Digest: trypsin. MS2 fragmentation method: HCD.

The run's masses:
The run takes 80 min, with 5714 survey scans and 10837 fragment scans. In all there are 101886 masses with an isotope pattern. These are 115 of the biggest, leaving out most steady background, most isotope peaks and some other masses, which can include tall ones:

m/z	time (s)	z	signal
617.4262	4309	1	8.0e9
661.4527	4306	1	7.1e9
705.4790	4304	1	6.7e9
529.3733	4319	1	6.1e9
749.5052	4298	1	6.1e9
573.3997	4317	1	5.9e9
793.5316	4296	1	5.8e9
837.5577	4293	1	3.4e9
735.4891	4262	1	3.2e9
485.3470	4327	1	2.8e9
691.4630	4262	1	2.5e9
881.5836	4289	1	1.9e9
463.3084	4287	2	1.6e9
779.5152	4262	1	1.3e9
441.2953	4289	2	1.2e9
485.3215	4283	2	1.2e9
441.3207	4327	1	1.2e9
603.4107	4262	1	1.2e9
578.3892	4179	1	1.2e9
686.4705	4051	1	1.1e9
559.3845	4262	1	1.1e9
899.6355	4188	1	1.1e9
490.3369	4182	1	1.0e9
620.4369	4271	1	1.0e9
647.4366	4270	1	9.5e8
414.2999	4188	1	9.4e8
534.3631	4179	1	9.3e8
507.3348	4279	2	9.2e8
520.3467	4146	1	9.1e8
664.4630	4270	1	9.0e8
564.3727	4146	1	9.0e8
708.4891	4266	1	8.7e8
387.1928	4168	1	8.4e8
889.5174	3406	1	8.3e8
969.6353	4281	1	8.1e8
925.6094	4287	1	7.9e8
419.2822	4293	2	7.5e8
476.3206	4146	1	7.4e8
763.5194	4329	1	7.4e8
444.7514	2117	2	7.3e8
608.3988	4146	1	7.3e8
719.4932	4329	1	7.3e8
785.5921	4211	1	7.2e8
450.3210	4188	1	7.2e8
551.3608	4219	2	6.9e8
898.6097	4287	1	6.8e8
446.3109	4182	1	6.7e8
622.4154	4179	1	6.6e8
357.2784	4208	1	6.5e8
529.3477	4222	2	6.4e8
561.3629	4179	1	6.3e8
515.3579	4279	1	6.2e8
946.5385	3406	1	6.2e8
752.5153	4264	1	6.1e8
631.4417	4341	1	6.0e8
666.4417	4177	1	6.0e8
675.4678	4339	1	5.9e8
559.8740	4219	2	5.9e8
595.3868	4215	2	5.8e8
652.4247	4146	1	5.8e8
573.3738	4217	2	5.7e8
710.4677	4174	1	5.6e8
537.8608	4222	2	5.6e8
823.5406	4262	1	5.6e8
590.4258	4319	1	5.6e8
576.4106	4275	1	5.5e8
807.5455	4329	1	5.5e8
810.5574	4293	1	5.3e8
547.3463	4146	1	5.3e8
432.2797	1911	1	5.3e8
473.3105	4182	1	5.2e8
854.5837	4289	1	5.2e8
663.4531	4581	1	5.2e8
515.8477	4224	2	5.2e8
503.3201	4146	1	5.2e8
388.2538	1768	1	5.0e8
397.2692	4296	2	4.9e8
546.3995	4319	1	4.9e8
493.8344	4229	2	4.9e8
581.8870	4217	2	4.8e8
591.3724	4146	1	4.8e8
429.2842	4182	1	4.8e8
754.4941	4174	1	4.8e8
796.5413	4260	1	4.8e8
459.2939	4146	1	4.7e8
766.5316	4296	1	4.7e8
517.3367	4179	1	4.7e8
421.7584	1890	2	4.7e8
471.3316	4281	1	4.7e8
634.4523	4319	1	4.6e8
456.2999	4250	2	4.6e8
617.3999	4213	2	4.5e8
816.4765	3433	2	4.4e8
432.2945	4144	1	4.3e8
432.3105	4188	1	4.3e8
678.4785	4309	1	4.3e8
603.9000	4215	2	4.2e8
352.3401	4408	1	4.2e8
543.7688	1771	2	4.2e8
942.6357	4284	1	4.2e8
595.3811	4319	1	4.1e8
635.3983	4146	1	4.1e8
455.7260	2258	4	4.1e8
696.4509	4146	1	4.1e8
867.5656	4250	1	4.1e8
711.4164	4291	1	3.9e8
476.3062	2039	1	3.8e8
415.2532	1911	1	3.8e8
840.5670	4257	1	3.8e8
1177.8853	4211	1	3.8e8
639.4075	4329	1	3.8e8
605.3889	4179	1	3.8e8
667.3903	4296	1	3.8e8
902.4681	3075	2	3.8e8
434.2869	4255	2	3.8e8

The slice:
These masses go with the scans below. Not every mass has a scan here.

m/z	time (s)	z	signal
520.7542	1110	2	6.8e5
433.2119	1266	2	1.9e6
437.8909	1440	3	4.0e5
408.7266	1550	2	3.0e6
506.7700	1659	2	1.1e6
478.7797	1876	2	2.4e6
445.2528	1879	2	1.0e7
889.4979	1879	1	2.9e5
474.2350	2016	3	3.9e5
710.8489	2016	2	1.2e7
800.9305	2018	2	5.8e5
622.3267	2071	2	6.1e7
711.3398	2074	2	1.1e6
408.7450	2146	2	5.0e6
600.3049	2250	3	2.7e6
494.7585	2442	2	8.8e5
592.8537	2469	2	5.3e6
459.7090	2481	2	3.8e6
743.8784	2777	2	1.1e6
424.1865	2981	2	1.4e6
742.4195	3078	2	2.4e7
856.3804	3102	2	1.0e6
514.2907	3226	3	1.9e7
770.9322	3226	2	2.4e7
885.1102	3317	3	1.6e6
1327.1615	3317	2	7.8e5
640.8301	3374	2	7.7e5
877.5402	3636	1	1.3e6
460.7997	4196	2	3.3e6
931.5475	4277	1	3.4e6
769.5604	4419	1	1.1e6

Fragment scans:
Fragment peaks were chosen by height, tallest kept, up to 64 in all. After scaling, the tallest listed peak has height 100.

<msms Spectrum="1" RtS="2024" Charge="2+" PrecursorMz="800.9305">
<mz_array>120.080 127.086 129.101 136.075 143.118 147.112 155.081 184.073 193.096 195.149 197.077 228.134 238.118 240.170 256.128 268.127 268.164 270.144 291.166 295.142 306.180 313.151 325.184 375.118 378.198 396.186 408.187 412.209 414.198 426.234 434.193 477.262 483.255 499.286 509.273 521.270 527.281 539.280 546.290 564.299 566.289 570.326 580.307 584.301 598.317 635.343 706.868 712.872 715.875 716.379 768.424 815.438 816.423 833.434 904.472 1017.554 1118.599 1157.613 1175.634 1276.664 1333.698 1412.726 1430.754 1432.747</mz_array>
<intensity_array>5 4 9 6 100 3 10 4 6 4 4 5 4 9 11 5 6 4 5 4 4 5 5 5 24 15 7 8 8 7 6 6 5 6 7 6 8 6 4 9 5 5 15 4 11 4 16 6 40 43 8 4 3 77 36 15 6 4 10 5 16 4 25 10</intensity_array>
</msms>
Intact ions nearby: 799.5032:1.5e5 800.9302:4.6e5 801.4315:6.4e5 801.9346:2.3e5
Peptide call: [+57.0215]-IPGTGTLAPTASVSGSK (strong)
Annotated peaks:
143.118  a1
833.434  y9
716.379  y16++ iso1
715.875  y16++
904.472  y10
1430.754  y16
378.198  y4
1333.698  y15
706.868  y16-H2O++
1017.554  y11
256.128  internal PGT
155.081  internal PG
1175.634  y13
129.101  y1-H2O
564.299  y6
240.170  a2
768.424  b8
527.281  internal PGTGTL
414.198  internal PGTGT
509.273  y11++
426.234  b4
477.262  y5
1118.599  y12
268.164  b2
291.166  y3
566.289  b6-H2O
1276.664  y14
313.151  internal PGTG
325.184  b3
483.255  b5
635.343  y7
127.086  internal PG-CO
584.301  b6
546.290  y6-H2O
238.118  internal PGT-H2O
270.144  internal APT
1157.613  y13-H2O
1412.726  y16-H2O
147.112  y1

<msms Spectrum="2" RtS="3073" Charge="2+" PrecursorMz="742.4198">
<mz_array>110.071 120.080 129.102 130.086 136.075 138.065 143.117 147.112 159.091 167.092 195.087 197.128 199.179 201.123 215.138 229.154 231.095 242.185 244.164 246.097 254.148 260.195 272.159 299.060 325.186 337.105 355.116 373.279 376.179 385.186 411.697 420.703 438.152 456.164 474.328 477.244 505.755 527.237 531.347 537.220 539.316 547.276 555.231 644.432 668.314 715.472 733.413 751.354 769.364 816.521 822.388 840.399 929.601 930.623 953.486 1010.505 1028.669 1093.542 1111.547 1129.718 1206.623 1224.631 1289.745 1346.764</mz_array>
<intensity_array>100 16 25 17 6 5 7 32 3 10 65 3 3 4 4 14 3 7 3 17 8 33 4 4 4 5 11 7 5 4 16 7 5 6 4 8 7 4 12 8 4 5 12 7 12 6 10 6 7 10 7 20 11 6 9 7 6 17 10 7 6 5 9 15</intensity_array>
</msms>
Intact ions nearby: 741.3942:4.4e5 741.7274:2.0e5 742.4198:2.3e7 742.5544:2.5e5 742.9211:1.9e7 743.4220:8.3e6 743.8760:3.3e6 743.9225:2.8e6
Peptide call: HGC[+57.0215]TVLTALGTILK (very strong)
Annotated peaks:
110.071  immonium H
195.087  b2
260.195  y2
147.112  y1
129.102  y1-H2O
840.399  b8
130.086  y1-NH3
1093.542  b11-H2O
411.697  b8-H2O++
1346.764  y13
668.314  b6
555.231  b5
531.347  y5
929.601  y9
355.116  b3
816.521  y8
1111.547  b11
167.092  a2
733.413  precursor-H2O++
1289.745  y12
953.486  b9
477.244  b9++
254.148  internal LGT-H2O
537.220  b5-H2O
505.755  b10++
1010.505  b10
644.432  y6
420.703  b8++
373.279  y3
1129.718  y11
242.185  y2-H2O
769.364  b7
822.388  b8-H2O
1206.623  b12-H2O
456.164  b4
715.472  y7
1028.669  y10
751.354  b7-H2O
547.276  b11-H2O++
438.152  b4-H2O
376.179  b7-H2O++
337.105  b3-H2O
1224.631  b12
527.237  a5
474.328  y4
272.159  internal LGT
215.138  internal LT
385.186  b7++
201.123  internal TV
197.128  internal LT-H2O

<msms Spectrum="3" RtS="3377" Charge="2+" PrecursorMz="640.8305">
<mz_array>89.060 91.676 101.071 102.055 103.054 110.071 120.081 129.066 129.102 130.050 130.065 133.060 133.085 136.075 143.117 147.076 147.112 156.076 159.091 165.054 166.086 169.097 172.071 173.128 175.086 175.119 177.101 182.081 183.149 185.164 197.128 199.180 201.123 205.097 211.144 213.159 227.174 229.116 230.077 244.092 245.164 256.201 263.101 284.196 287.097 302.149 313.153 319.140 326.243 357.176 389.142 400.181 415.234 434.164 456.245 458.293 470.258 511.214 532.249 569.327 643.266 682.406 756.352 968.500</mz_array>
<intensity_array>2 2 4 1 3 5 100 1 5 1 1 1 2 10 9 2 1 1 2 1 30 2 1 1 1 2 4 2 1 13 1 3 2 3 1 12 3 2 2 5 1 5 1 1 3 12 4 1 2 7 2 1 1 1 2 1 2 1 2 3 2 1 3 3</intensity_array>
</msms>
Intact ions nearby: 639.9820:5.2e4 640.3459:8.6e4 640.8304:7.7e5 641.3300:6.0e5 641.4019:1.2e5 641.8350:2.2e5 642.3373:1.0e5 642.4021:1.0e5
Peptide call: LVIDQIDNGFF (very strong)
Annotated peaks:
120.081  immonium F
166.086  y1
185.164  a2
213.159  b2
357.176  internal IDQ
244.092  internal DQ
101.071  immonium Q
313.153  y2
177.101  internal GF-CO
569.327  b5
205.097  internal GF
968.500  b9
287.097  internal DNG
229.116  internal ID
470.258  internal IDQI
201.123  internal ID-CO
230.077  internal DN
326.243  b3
456.245  internal VIDQ
172.071  internal NG
319.140  internal NGF
682.406  b6
434.164  internal DNGF
400.181  internal IDNG

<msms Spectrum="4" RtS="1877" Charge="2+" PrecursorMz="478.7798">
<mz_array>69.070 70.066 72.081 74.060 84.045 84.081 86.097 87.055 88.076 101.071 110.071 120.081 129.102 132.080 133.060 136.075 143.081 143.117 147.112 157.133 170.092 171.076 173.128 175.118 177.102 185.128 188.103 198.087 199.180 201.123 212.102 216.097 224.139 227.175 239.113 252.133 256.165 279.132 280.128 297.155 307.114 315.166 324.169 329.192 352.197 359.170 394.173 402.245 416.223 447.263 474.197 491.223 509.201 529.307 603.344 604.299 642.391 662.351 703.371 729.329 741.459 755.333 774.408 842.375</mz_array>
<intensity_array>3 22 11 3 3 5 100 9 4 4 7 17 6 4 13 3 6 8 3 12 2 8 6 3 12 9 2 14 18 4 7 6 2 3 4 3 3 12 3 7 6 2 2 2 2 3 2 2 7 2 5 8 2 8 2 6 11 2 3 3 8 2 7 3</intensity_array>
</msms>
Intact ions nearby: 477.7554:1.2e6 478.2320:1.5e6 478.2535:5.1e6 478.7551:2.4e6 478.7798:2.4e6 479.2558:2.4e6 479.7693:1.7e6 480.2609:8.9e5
Peptide call: [+57.0215]-GTVLLSGPR (moderate)
Annotated peaks:
86.097  immonium L/I
70.066  immonium P
199.180  internal LL-CO
198.087  b2-H2O
642.391  y6
72.081  immonium V
87.055  a1
741.459  y7
529.307  y5
297.155  b3-H2O
416.223  y4
216.097  b2
173.128  internal TV-CO
201.123  internal TV
175.118  y1
74.060  immonium T
227.175  internal LL
329.192  y3
188.103  a2
315.166  b3

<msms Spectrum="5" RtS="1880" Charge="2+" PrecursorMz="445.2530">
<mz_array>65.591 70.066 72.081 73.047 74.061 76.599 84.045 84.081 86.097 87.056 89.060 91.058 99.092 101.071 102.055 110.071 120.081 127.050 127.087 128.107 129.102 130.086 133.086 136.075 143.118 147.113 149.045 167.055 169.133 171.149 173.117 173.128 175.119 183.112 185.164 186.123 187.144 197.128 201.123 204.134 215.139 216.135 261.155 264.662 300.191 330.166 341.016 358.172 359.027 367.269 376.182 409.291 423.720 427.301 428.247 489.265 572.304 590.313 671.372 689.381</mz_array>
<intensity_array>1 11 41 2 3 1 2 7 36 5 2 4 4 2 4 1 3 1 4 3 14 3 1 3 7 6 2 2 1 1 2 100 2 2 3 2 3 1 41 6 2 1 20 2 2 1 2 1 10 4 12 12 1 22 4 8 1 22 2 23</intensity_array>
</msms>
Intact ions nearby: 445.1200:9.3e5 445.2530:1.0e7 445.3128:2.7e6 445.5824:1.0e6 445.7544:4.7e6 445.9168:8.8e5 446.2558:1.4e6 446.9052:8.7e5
Peptide call: SLVTLDGGK (very strong)
Annotated peaks:
173.128  a2
201.123  b2
72.081  immonium V
86.097  immonium L/I
689.381  y7
590.313  y6
261.155  y3
129.102  y1-H2O
376.182  y4
489.265  y5
84.081  immonium K-NH3
147.113  y1
204.134  y2
130.086  y1-NH3
187.144  internal TL-CO
74.061  immonium T
671.372  y7-H2O
215.139  internal TL
186.123  y2-H2O
300.191  b3
183.112  b2-H2O
197.128  internal TL-H2O
330.166  internal TLD
572.304  y6-H2O
358.172  y4-H2O

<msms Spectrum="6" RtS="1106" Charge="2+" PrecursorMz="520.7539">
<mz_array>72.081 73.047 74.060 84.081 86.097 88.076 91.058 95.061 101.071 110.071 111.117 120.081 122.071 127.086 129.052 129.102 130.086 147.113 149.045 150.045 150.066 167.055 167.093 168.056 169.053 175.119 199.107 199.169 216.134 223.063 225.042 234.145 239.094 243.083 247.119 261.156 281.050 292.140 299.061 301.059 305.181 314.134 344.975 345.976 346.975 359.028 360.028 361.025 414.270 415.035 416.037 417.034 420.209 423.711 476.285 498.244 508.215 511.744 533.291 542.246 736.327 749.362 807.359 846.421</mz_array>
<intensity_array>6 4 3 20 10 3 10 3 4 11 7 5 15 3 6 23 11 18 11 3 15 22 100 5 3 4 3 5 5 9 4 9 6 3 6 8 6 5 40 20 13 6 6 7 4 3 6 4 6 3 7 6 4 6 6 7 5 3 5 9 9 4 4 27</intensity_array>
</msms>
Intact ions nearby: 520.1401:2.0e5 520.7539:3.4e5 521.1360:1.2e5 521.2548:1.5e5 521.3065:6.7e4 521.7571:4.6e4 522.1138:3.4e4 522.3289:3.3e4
Peptide call: [+57.0215]-HPTDLDASK (weak); or H[+57.0215]PTDLDASK (very weak)
Too few site-determining ions to place the modification firmly.
Annotated peaks, taking the likeliest candidate:
167.093  a1
846.421  y8
129.102  y1-H2O
84.081  immonium K-NH3
147.113  y1
305.181  y3
110.071  immonium H
130.086  y1-NH3
86.097  immonium L/I
542.246  internal PTDLD
736.327  b6
234.145  y2
314.134  internal PTD
423.711  y8++
216.134  y2-H2O
292.140  b2
508.215  b4
533.291  y5
807.359  b7
420.209  y4
749.362  y7
199.107  internal PT
511.744  precursor-H2O++
74.060  immonium T

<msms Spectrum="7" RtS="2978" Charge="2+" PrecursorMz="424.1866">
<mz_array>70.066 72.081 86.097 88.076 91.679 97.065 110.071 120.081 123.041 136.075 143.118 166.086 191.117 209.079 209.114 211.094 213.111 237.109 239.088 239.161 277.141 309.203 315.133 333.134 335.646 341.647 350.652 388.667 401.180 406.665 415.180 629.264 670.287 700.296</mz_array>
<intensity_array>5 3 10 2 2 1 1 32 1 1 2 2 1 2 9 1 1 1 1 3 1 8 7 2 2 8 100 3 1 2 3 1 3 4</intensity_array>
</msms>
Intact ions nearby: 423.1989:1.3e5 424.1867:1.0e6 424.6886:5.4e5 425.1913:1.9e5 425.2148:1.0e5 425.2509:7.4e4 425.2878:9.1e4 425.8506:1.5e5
Peptide call: unassigned

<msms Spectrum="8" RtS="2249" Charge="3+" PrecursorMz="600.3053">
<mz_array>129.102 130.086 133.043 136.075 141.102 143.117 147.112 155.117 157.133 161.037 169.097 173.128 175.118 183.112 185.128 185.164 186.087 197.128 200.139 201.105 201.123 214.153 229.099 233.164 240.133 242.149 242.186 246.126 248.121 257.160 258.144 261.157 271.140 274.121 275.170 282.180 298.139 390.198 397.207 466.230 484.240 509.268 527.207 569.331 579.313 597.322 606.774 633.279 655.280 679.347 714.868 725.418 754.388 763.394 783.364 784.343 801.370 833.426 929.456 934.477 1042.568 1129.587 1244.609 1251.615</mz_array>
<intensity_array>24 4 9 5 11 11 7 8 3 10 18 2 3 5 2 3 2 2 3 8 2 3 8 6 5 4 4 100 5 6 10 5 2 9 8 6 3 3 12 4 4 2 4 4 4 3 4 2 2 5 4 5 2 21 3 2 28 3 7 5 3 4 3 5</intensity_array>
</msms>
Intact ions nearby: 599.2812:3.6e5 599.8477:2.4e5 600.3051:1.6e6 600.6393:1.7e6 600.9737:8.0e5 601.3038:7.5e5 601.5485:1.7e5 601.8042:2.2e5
Peptide call: C[+57.0215]IPALDSLKPANEDQK (very strong)
Annotated peaks:
246.126  a2
801.370  y7
129.102  y1-H2O
763.394  y14++
169.097  internal PA
397.207  internal PALD
141.102  internal PA-CO
258.144  y2-NH3
274.121  b2
133.043  a1
275.170  y2
147.112  y1
257.160  y2-H2O
282.180  internal IPA
183.112  internal SL-H2O
679.347  y12++
527.207  internal PANED
484.240  internal PALDS
242.186  internal LK
130.086  y1-NH3
1129.587  y10
714.868  y13++
597.322  internal PALDSL
157.133  internal AL-CO
1244.609  y11
390.198  y3
783.364  y7-H2O
784.343  y7-NH3
509.268  y14+++
754.388  y14-H2O++
185.128  internal AL
173.128  internal SL-CO
186.087  internal AN
201.123  internal SL
633.279  y5

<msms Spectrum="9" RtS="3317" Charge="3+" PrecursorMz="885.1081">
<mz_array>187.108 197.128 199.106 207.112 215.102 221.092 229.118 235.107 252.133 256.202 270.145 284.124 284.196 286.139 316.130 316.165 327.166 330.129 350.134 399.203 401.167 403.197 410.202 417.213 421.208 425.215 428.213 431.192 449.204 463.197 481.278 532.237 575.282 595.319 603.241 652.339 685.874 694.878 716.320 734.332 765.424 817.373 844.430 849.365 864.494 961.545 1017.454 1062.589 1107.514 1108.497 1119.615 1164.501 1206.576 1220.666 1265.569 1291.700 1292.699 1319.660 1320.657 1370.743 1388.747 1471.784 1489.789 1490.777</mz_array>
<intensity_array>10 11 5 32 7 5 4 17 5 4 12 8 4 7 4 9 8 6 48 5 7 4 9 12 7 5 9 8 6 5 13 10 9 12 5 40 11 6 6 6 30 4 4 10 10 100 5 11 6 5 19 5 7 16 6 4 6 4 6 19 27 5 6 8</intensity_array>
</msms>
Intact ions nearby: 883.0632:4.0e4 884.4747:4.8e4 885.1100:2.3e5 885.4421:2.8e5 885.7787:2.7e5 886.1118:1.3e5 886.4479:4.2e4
Peptide call: SFDVDGLDPAFTPATGTPVLGGLSYR (very strong)
Annotated peaks:
961.545  y9
350.134  b3
652.339  y6
207.112  a2
765.424  y7
1388.747  y14
1119.615  y11
1370.743  y14-H2O
235.107  b2
1220.666  y12
481.278  y9++
270.145  internal TPA
595.319  y5
417.213  internal PAFT
197.128  internal PV
685.874  y14-H2O++
1062.589  y10
849.365  b8
864.494  y8
187.108  internal DV-CO
428.213  internal PATGT
316.165  internal PAF
284.124  internal DPA
431.192  b4-H2O
327.166  internal PATG
401.167  internal DGLD
286.139  internal DGL
421.208  a4
215.102  internal DV
716.320  b7-H2O
694.878  y14++
734.332  b7
1265.569  b12
1292.699  y13 iso1
449.204  b4
1489.789  y15
330.129  internal DVD
1471.784  y15-H2O
425.215  y3
252.133  internal TPA-H2O
199.106  internal TP
603.241  b6-H2O
1017.454  b10
1291.700  y13
229.118  internal LD

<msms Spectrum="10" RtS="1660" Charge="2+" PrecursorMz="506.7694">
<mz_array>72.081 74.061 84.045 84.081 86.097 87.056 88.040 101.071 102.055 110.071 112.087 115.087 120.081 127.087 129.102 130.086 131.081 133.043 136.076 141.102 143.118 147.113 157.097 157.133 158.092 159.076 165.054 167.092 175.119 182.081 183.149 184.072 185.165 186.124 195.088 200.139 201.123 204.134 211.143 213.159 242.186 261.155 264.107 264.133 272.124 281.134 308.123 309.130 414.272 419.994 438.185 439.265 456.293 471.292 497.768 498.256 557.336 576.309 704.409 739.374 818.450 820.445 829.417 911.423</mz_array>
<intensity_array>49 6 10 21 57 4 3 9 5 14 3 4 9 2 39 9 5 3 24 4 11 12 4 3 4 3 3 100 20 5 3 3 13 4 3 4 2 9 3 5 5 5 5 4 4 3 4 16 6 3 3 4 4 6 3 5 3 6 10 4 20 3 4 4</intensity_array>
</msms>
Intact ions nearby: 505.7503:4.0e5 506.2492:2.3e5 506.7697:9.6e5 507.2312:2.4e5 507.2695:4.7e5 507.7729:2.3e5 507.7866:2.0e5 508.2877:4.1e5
Peptide call: [+57.0215]-HNFTPLAR (moderate); or H[+57.0215]NFTPLAR (very weak)
Too few site-determining ions to place the modification firmly.
Annotated peaks, taking the likeliest candidate:
167.092  a1
86.097  immonium L/I
818.450  y7
175.119  y1
309.130  b2
110.071  immonium H
704.409  y6
120.081  immonium F
74.061  immonium T
498.256  precursor-NH3++
158.092  y1-NH3
456.293  y4
87.056  immonium N
439.265  y4-NH3
195.088  b1
183.149  internal PL-CO
497.768  precursor-H2O++
557.336  y5
112.087  immonium R-NH3
438.185  b3-H2O
281.134  a2
211.143  internal PL

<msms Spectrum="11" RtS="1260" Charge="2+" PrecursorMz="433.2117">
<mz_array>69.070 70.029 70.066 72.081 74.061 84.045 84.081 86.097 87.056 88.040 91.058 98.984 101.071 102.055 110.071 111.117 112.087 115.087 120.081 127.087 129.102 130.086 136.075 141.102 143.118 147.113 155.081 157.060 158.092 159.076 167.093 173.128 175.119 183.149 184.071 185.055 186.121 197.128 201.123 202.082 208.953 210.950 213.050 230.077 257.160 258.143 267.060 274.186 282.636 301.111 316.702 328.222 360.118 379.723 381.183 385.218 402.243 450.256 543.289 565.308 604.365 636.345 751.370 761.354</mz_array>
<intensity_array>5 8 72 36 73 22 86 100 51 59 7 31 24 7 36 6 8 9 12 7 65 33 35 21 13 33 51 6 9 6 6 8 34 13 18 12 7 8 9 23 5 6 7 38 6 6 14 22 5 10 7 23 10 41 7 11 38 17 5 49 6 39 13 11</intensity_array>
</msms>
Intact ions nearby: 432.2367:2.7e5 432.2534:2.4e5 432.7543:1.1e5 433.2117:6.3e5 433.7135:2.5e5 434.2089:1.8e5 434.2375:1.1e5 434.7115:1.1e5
Peptide call: NDAYQVR (very strong)
Annotated peaks:
88.040  immonium D
87.056  a1
565.308  y4
636.345  y5
402.243  y3
230.077  b2
72.081  immonium V
136.075  immonium Y
175.119  y1
101.071  immonium Q
202.082  a2
274.186  y2
84.045  immonium Q-NH3
751.370  y6
385.218  y3-NH3
301.111  b3
158.092  y1-NH3
112.087  immonium R-NH3
213.050  b2-NH3
257.160  y2-NH3

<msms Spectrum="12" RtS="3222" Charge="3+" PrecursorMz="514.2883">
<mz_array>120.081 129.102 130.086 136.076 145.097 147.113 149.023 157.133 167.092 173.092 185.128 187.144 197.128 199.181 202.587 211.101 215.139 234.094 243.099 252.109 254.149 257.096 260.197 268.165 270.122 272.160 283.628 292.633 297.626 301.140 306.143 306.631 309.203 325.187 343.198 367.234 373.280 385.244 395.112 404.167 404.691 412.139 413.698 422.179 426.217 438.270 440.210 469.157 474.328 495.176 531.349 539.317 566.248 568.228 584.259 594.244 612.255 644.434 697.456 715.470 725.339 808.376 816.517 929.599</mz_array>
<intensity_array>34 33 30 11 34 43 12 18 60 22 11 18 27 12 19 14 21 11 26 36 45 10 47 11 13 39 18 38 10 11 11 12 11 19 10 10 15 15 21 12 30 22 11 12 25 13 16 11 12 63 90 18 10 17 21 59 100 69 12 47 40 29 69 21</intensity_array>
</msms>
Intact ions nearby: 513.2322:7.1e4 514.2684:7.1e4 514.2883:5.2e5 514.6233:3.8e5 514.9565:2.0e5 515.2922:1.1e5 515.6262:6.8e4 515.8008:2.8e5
Compared with scan 2, this peptide measures about 57.02 Da heavier. Recurring here: that scan's y2, y3, y4, y5, y6, y7, y8 and y9. Shifted by that mass, divided by the ion's charge: that scan's b2 to 252.109, b3 to 412.139, b5 to 612.255, b6 to 725.339, b7++ to 413.698.
Peptide call: [+57.0215]-HGC[+57.0215]TVLTALGTILK (weak); or H[+57.0215]GC[+57.0215]TVLTALGTILK (very weak)
Too few site-determining ions to place the modification firmly.
Annotated peaks, taking the likeliest candidate:
612.255  b5
531.349  y5
816.517  y8
644.434  y6
495.176  b4-H2O
167.092  a1
594.244  b5-H2O
715.470  y7
260.197  y2
254.149  internal LGT-H2O
147.113  y1
725.339  b6
272.160  internal LGT
252.109  b2
145.097  internal TA-CO
129.102  y1-H2O
130.086  y1-NH3
404.691  b7-H2O++
808.376  b7-H2O
197.128  internal LT-H2O
412.139  b3
173.092  internal TA
584.259  a5
215.139  internal LT
929.599  y9
187.144  y3++
157.133  internal AL-CO
440.210  b8-H2O++
373.280  y3
385.244  internal VLTA
306.631  b5++
697.456  y7-H2O
474.328  y4
413.698  b7++
185.128  internal AL
297.626  b5-H2O++
257.096  b4++
343.198  internal TALG

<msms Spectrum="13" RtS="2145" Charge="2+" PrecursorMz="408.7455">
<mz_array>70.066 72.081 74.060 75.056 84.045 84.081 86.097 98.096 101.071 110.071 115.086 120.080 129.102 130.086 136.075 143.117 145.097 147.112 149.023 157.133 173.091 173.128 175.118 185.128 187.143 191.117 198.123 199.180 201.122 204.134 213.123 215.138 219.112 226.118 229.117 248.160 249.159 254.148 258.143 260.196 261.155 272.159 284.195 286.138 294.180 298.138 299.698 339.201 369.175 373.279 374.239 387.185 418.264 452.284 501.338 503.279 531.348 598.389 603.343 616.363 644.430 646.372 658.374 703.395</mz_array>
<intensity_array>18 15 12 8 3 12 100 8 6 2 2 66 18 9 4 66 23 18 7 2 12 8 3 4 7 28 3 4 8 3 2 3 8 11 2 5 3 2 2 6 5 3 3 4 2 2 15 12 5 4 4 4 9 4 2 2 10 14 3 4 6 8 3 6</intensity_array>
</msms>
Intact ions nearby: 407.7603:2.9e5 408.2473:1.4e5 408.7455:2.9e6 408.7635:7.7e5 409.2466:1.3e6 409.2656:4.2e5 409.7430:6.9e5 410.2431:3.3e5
Peptide call: LSLELGGK (moderate)
Annotated peaks:
86.097  immonium L/I
147.112  y1
129.102  y1-H2O
84.081  immonium K-NH3
130.086  y1-NH3
173.128  a2
201.122  b2
703.395  y7
261.155  y3
374.239  y4
616.363  y6
84.045  immonium E-H2O
204.134  y2
503.279  y5

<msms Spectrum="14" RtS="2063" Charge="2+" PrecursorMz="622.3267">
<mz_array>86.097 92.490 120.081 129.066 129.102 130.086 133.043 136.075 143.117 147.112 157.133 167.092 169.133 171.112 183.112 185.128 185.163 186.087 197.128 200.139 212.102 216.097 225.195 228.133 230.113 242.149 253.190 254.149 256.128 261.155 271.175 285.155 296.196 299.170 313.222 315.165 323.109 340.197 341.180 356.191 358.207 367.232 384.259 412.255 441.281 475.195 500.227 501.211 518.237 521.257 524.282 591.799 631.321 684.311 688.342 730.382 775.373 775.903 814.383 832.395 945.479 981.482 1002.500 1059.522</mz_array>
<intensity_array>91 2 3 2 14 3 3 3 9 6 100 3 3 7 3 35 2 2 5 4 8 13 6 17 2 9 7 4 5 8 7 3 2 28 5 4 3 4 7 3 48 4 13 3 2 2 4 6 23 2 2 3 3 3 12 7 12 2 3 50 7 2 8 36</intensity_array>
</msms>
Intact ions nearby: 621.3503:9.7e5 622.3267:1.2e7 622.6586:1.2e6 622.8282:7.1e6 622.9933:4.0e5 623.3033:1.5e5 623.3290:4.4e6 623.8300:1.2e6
Peptide call: ALGGLGSGIC[+57.0215]PNK (very strong)
Annotated peaks:
157.133  a2
86.097  immonium L/I
832.395  y8
358.207  y3
1059.522  y11
185.128  b2
299.170  b4
518.237  y4
228.133  internal LGG
129.102  y1-H2O
384.259  a5
775.373  y7
688.342  y6
143.117  internal LG-CO
242.149  b3
1002.500  y10
261.155  y2
212.102  internal PN
271.175  a4
341.180  y3-NH3
945.479  y9
171.112  internal LG
147.112  y1
501.211  y4-NH3
340.197  y3-H2O
315.165  internal GLGS
500.227  y4-H2O
133.043  immonium C(cam)
130.086  y1-NH3
631.321  y5
814.383  y8-H2O
412.255  b5
285.155  internal GGLG
521.257  y11-H2O++

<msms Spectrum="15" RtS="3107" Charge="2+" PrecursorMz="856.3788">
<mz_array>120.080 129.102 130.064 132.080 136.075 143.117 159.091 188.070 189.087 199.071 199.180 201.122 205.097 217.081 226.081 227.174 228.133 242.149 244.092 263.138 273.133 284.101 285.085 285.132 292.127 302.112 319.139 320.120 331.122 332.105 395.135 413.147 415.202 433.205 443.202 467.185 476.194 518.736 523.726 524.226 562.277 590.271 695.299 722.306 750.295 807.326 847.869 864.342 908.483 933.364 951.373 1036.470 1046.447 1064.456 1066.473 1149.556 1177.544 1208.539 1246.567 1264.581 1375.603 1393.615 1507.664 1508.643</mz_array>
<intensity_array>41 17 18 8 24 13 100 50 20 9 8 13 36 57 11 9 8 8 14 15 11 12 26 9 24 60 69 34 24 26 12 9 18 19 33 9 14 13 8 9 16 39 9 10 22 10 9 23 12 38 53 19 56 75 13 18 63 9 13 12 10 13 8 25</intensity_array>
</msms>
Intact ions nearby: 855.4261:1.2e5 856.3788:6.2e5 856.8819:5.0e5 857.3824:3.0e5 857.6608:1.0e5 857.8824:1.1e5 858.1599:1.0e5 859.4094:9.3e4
Peptide call: TGFHFC[+57.0215]GGSLISENW (very strong)
Annotated peaks:
159.091  immonium W
1064.456  b10
319.139  y2
1177.544  b11
302.112  y2-NH3
217.081  internal SE
1046.447  b10-H2O
951.373  b9
120.080  immonium F
590.271  b5
933.364  b9-H2O
205.097  y1
443.202  b4
331.122  internal SEN
864.342  b8
750.295  b6
189.087  internal SE-CO
1036.470  a10
562.277  a5
244.092  internal EN
476.194  b9++
201.122  internal SL
1393.615  b13
1246.567  b12-H2O
1264.581  b12
226.081  internal EN-H2O
807.326  b7
1375.603  b13-H2O
722.306  a6
847.869  precursor-NH3++
227.174  internal LI
199.071  internal SE-H2O
285.132  internal FH
695.299  y12-NH3++
467.185  b9-H2O++
524.226  b10-H2O++ iso1
199.180  internal LI-CO
523.726  b10-H2O++
1507.664  b14

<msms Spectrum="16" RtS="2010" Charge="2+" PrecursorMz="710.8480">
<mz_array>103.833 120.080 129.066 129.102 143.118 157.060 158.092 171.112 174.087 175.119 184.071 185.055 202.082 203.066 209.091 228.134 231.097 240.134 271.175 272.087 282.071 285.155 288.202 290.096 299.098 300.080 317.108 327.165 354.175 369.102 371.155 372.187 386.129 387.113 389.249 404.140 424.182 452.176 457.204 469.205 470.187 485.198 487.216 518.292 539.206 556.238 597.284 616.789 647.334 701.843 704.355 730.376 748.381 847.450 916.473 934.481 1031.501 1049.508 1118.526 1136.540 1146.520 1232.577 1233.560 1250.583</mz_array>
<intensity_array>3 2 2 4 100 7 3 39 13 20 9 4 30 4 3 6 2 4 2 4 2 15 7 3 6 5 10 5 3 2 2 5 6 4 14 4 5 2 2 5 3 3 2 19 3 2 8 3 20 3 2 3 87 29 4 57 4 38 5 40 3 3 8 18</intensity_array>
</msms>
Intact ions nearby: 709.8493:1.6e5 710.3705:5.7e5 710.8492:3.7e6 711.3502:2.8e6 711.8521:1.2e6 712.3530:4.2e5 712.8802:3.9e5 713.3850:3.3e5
Peptide call: GLNSDSVTEETLR (very strong)
Annotated peaks:
143.118  a2
748.381  y6
934.481  y8
1136.540  y10
171.112  b2
1049.508  y9
202.082  internal NS
847.450  y7
647.334  y5
175.119  y1
518.292  y4
1250.583  y11
285.155  b3
389.249  y3
174.087  internal NS-CO
317.108  internal NSD
184.071  internal NS-H2O
1233.560  y11-NH3
288.202  y2
228.134  internal LN
299.098  internal NSD-H2O
1118.526  y10-H2O
372.187  b4
469.205  b5-H2O
203.066  internal SD
404.140  internal NSDS
1031.501  y9-H2O
185.055  internal SD-H2O
916.473  y8-H2O
272.087  internal SDS-H2O
701.843  precursor-H2O++
730.376  y6-H2O
1232.577  y11-H2O
616.789  y11-H2O++
158.092  y1-NH3
354.175  b4-H2O
290.096  internal SDS
470.187  b5-NH3
231.097  internal TE
271.175  y2-NH3
556.238  b6-H2O
487.216  b5

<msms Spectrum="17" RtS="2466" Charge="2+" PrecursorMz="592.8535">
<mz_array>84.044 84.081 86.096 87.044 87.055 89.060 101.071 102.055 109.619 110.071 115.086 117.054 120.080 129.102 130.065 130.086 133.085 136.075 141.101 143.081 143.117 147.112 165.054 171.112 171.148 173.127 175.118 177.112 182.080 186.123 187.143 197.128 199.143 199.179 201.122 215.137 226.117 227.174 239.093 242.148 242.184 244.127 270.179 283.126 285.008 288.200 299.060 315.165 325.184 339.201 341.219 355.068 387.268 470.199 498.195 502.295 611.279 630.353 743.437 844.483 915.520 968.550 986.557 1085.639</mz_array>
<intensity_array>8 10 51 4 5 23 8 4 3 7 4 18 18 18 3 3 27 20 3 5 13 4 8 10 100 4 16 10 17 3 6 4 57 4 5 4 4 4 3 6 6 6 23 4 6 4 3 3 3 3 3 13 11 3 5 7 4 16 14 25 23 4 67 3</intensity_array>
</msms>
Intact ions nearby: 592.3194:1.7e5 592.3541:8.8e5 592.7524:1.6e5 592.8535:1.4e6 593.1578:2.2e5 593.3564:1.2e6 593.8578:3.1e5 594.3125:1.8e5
Peptide call: VVAATLQDVIR (very strong)
Annotated peaks:
171.148  a2
986.557  y9
199.143  b2
86.096  immonium L/I
844.483  y7
915.520  y8
270.179  b3
630.353  y5
175.118  y1
743.437  y6
143.117  internal VA-CO
387.268  y3
171.112  internal VA
84.044  immonium Q-NH3
101.071  immonium Q
502.295  y4
244.127  internal AAT
187.143  internal TL-CO
242.148  internal LQ
242.184  a3
143.081  internal AA
968.550  y9-H2O
288.200  y2
115.086  internal AA-CO
226.117  internal AAT-H2O
197.128  internal TL-H2O
215.137  internal TL
341.219  b4

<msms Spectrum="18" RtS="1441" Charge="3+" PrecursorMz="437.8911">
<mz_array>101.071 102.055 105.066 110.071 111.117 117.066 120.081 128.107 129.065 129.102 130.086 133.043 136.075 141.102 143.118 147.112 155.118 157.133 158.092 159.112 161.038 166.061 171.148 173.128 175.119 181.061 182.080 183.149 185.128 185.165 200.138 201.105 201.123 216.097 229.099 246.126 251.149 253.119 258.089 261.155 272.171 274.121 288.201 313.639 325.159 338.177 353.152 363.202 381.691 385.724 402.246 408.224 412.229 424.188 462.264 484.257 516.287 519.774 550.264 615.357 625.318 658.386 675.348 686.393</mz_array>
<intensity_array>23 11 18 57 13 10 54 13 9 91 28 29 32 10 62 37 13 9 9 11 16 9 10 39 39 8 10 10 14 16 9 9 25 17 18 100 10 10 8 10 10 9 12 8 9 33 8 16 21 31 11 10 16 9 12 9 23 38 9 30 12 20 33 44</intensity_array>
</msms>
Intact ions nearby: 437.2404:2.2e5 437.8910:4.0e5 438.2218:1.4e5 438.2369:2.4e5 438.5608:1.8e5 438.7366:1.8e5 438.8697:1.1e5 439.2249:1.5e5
Peptide call: C[+57.0215]IAGSHAVNGVAR (very strong)
Annotated peaks:
246.126  a2
110.071  immonium H
686.393  y7
175.119  y1
519.774  y11++
615.357  y6
133.043  a1
516.287  y5
216.097  internal AGS
412.229  y8++
402.246  y4
158.092  y1-NH3
274.121  b2
484.257  y10++
313.639  b6++

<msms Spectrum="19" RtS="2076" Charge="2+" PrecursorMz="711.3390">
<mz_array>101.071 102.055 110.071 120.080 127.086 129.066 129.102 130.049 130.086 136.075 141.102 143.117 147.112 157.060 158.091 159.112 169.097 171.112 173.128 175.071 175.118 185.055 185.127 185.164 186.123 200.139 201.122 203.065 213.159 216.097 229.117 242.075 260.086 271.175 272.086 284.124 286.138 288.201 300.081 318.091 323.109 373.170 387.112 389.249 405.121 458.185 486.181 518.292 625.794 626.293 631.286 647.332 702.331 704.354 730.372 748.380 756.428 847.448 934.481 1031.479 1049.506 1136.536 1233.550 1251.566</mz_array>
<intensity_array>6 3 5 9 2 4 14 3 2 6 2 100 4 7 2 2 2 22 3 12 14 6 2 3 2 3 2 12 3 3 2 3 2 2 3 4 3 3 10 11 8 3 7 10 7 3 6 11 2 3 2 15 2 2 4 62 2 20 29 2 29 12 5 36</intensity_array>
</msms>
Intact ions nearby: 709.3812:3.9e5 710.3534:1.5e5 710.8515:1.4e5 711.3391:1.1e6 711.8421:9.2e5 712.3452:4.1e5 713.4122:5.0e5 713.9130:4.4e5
Against scan 16, this peptide measures about 0.98 Da heavier. Recurring here: scan 16's y3, y4, y5, y6, y7, y8, y9 and y10. Moved by the same mass: scan 16's b3 to 286.138, b4 to 373.170, y11 to 1251.566.
Peptide call: GLN[+0.9840]SDSVTEETLR (very strong)
Annotated peaks:
143.117  a2
748.380  y6
1251.566  y11
1049.506  y9
934.481  y8
171.112  b2
847.448  y7
647.332  y5
175.118  y1
203.065  internal N[+0.9840]S
1136.536  y10
175.071  internal N[+0.9840]S-CO
318.091  internal N[+0.9840]SD
518.292  y4
389.249  y3
300.081  internal N[+0.9840]SD-H2O
405.121  internal N[+0.9840]SDS
185.055  internal N[+0.9840]S-H2O
1233.550  y11-H2O
730.372  y6-H2O
286.138  b3
288.201  y2
373.170  b4
102.055  immonium E
173.128  internal VT-CO
158.091  y1-NH3
271.175  y2-NH3
702.331  precursor-H2O++
201.122  internal VT
229.117  internal LN[+0.9840]

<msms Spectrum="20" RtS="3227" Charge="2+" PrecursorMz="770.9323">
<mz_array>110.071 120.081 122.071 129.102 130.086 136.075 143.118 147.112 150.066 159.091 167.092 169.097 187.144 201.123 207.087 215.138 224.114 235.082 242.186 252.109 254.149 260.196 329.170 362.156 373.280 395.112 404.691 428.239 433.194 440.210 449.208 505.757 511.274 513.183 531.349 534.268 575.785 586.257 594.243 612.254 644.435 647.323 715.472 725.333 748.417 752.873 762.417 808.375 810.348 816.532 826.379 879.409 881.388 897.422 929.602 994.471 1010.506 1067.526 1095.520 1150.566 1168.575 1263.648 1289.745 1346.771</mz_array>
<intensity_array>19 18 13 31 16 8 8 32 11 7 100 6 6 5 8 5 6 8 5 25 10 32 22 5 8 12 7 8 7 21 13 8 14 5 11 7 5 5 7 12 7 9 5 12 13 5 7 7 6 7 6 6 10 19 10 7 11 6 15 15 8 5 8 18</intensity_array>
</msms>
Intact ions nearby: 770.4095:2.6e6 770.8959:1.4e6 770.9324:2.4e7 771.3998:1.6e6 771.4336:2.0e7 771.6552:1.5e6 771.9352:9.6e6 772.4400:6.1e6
Against scan 2, this peptide measures about 57.03 Da heavier. Shared peaks include scan 2's y2, y3, y5, y6, y7, y9, y12 and y13. Moved by the same mass: that scan's b2 to 252.109, b4 to 513.183, b5 to 612.254, b6 to 725.333, b7 to 826.379.
Peptide call: H[+57.0215]GC[+57.0215]TVLTALGTILK (moderate); or [+57.0215]-HGC[+57.0215]TVLTALGTILK (very weak)
Too few site-determining ions to place the modification firmly.
Annotated peaks, taking the likeliest candidate:
167.092  a1
147.112  y1
260.196  y2
129.102  y1-H2O
252.109  b2
440.210  b8-H2O++
110.071  immonium H
897.422  b8
1346.771  y13
130.086  y1-NH3
1150.566  b11-H2O
725.333  b6
612.254  b5
1010.506  b9
531.349  y5
929.602  y9
505.757  b9++
373.280  y3
1289.745  y12
1168.575  b11
808.375  b7-H2O
534.268  b10++
594.243  b5-H2O
762.417  precursor-NH3++
404.691  b7-H2O++
644.435  y6
879.409  b8-H2O
224.114  a2
187.144  internal LT-CO
1067.526  b10
826.379  b7
715.472  y7
201.123  internal TV
215.138  internal LT
513.183  b4
1263.648  b12-H2O
242.186  y2-H2O
575.785  b11-H2O++

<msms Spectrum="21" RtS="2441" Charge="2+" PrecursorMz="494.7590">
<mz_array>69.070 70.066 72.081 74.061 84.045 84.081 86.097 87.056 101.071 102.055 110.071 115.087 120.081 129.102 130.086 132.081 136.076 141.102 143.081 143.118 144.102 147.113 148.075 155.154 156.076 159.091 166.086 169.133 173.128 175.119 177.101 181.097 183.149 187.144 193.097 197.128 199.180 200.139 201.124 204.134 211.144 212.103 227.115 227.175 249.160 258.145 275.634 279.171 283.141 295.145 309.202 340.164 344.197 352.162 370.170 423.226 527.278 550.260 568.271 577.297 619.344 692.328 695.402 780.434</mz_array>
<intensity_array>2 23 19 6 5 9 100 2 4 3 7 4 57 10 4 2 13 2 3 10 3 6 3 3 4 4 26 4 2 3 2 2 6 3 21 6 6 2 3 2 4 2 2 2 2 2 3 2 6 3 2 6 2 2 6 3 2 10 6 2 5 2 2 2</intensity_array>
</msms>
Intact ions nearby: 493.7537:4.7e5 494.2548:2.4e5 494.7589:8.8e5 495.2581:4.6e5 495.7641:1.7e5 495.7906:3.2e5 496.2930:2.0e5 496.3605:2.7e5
Peptide call: no peptide assigned

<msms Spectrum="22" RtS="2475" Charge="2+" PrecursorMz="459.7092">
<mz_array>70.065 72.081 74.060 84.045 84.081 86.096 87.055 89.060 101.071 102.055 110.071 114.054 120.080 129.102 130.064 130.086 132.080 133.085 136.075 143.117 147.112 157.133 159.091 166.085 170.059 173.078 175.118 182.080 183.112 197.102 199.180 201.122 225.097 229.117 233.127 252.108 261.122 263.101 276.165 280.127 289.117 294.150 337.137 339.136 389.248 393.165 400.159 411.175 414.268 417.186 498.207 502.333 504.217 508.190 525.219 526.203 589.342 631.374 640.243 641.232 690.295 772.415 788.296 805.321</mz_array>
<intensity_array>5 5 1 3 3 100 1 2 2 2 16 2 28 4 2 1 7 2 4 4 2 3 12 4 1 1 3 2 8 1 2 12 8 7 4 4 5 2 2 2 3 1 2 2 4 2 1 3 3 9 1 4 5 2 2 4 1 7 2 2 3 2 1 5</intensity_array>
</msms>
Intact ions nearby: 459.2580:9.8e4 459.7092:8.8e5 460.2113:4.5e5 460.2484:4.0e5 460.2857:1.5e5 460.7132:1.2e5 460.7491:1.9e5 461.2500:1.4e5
Peptide call: LDWSHNF (strong)
Annotated peaks:
86.096  immonium L/I
120.080  immonium F
110.071  immonium H
201.122  a2
159.091  immonium W
417.186  y3
225.097  internal SH
229.117  b2
504.217  y4
805.321  y6
252.108  internal HN
166.085  y1
526.203  internal DWSH
411.175  internal WSH
690.295  y5
280.127  y2
393.165  internal WSH-H2O
525.219  internal WSHN
337.137  y5-NH3++
263.101  y2-NH3
197.102  internal SH-CO
87.055  immonium N
788.296  y6-NH3
400.159  y3-NH3

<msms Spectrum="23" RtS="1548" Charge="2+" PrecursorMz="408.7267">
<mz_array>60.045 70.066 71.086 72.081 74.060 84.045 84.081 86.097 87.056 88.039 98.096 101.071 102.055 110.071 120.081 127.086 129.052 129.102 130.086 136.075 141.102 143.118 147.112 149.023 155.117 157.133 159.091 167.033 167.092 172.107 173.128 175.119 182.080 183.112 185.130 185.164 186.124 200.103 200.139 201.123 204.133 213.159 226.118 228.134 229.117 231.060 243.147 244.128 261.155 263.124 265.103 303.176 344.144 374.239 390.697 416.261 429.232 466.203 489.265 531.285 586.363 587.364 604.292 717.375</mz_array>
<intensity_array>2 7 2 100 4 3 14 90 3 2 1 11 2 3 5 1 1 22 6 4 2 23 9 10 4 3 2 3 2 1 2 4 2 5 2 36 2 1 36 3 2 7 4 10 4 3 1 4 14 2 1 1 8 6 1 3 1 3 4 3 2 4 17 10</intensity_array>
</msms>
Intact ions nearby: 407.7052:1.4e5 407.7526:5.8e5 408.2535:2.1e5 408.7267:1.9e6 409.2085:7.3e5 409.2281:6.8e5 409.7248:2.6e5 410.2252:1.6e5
Peptide call: VLDDLNK (very strong)
Annotated peaks:
72.081  immonium V
86.097  immonium L/I
185.164  a2
200.139  internal LN-CO
129.102  y1-H2O
604.292  y5
84.081  immonium K-NH3
261.155  y2
228.134  internal LN
717.375  y6
147.112  y1
344.144  internal LDD
213.159  b2
130.086  y1-NH3
374.239  y3
244.128  y2-NH3
229.117  internal LD
489.265  y4
201.123  internal LD-CO
87.056  immonium N
231.060  internal DD
88.039  immonium D
243.147  y2-H2O

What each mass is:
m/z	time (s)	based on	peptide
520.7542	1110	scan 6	[+57.0215]-HPTDLDASK (site uncertain)
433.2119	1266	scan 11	NDAYQVR
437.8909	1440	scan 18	C[+57.0215]IAGSHAVNGVAR
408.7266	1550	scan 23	VLDDLNK
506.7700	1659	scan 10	[+57.0215]-HNFTPLAR (site uncertain)
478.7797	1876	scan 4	[+57.0215]-GTVLLSGPR (uncertain)
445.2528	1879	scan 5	SLVTLDGGK
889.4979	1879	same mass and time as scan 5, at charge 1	SLVTLDGGK
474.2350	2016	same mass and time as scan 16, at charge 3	GLNSDSVTEETLR
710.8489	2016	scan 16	GLNSDSVTEETLR
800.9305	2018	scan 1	[+57.0215]-IPGTGTLAPTASVSGSK
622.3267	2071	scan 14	ALGGLGSGIC[+57.0215]PNK
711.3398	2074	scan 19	GLN[+0.9840]SDSVTEETLR
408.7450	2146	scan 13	LSLELGGK (uncertain)
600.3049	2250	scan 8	C[+57.0215]IPALDSLKPANEDQK
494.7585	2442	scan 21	unknown
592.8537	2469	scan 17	VVAATLQDVIR
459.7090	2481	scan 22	LDWSHNF
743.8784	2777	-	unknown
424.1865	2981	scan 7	unknown
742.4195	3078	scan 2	HGC[+57.0215]TVLTALGTILK
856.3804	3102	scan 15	TGFHFC[+57.0215]GGSLISENW
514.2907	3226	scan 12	[+57.0215]-HGC[+57.0215]TVLTALGTILK (uncertain)
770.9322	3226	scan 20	H[+57.0215]GC[+57.0215]TVLTALGTILK (site uncertain)
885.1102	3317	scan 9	SFDVDGLDPAFTPATGTPVLGGLSYR
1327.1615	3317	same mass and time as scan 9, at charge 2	SFDVDGLDPAFTPATGTPVLGGLSYR
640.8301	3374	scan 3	LVIDQIDNGFF
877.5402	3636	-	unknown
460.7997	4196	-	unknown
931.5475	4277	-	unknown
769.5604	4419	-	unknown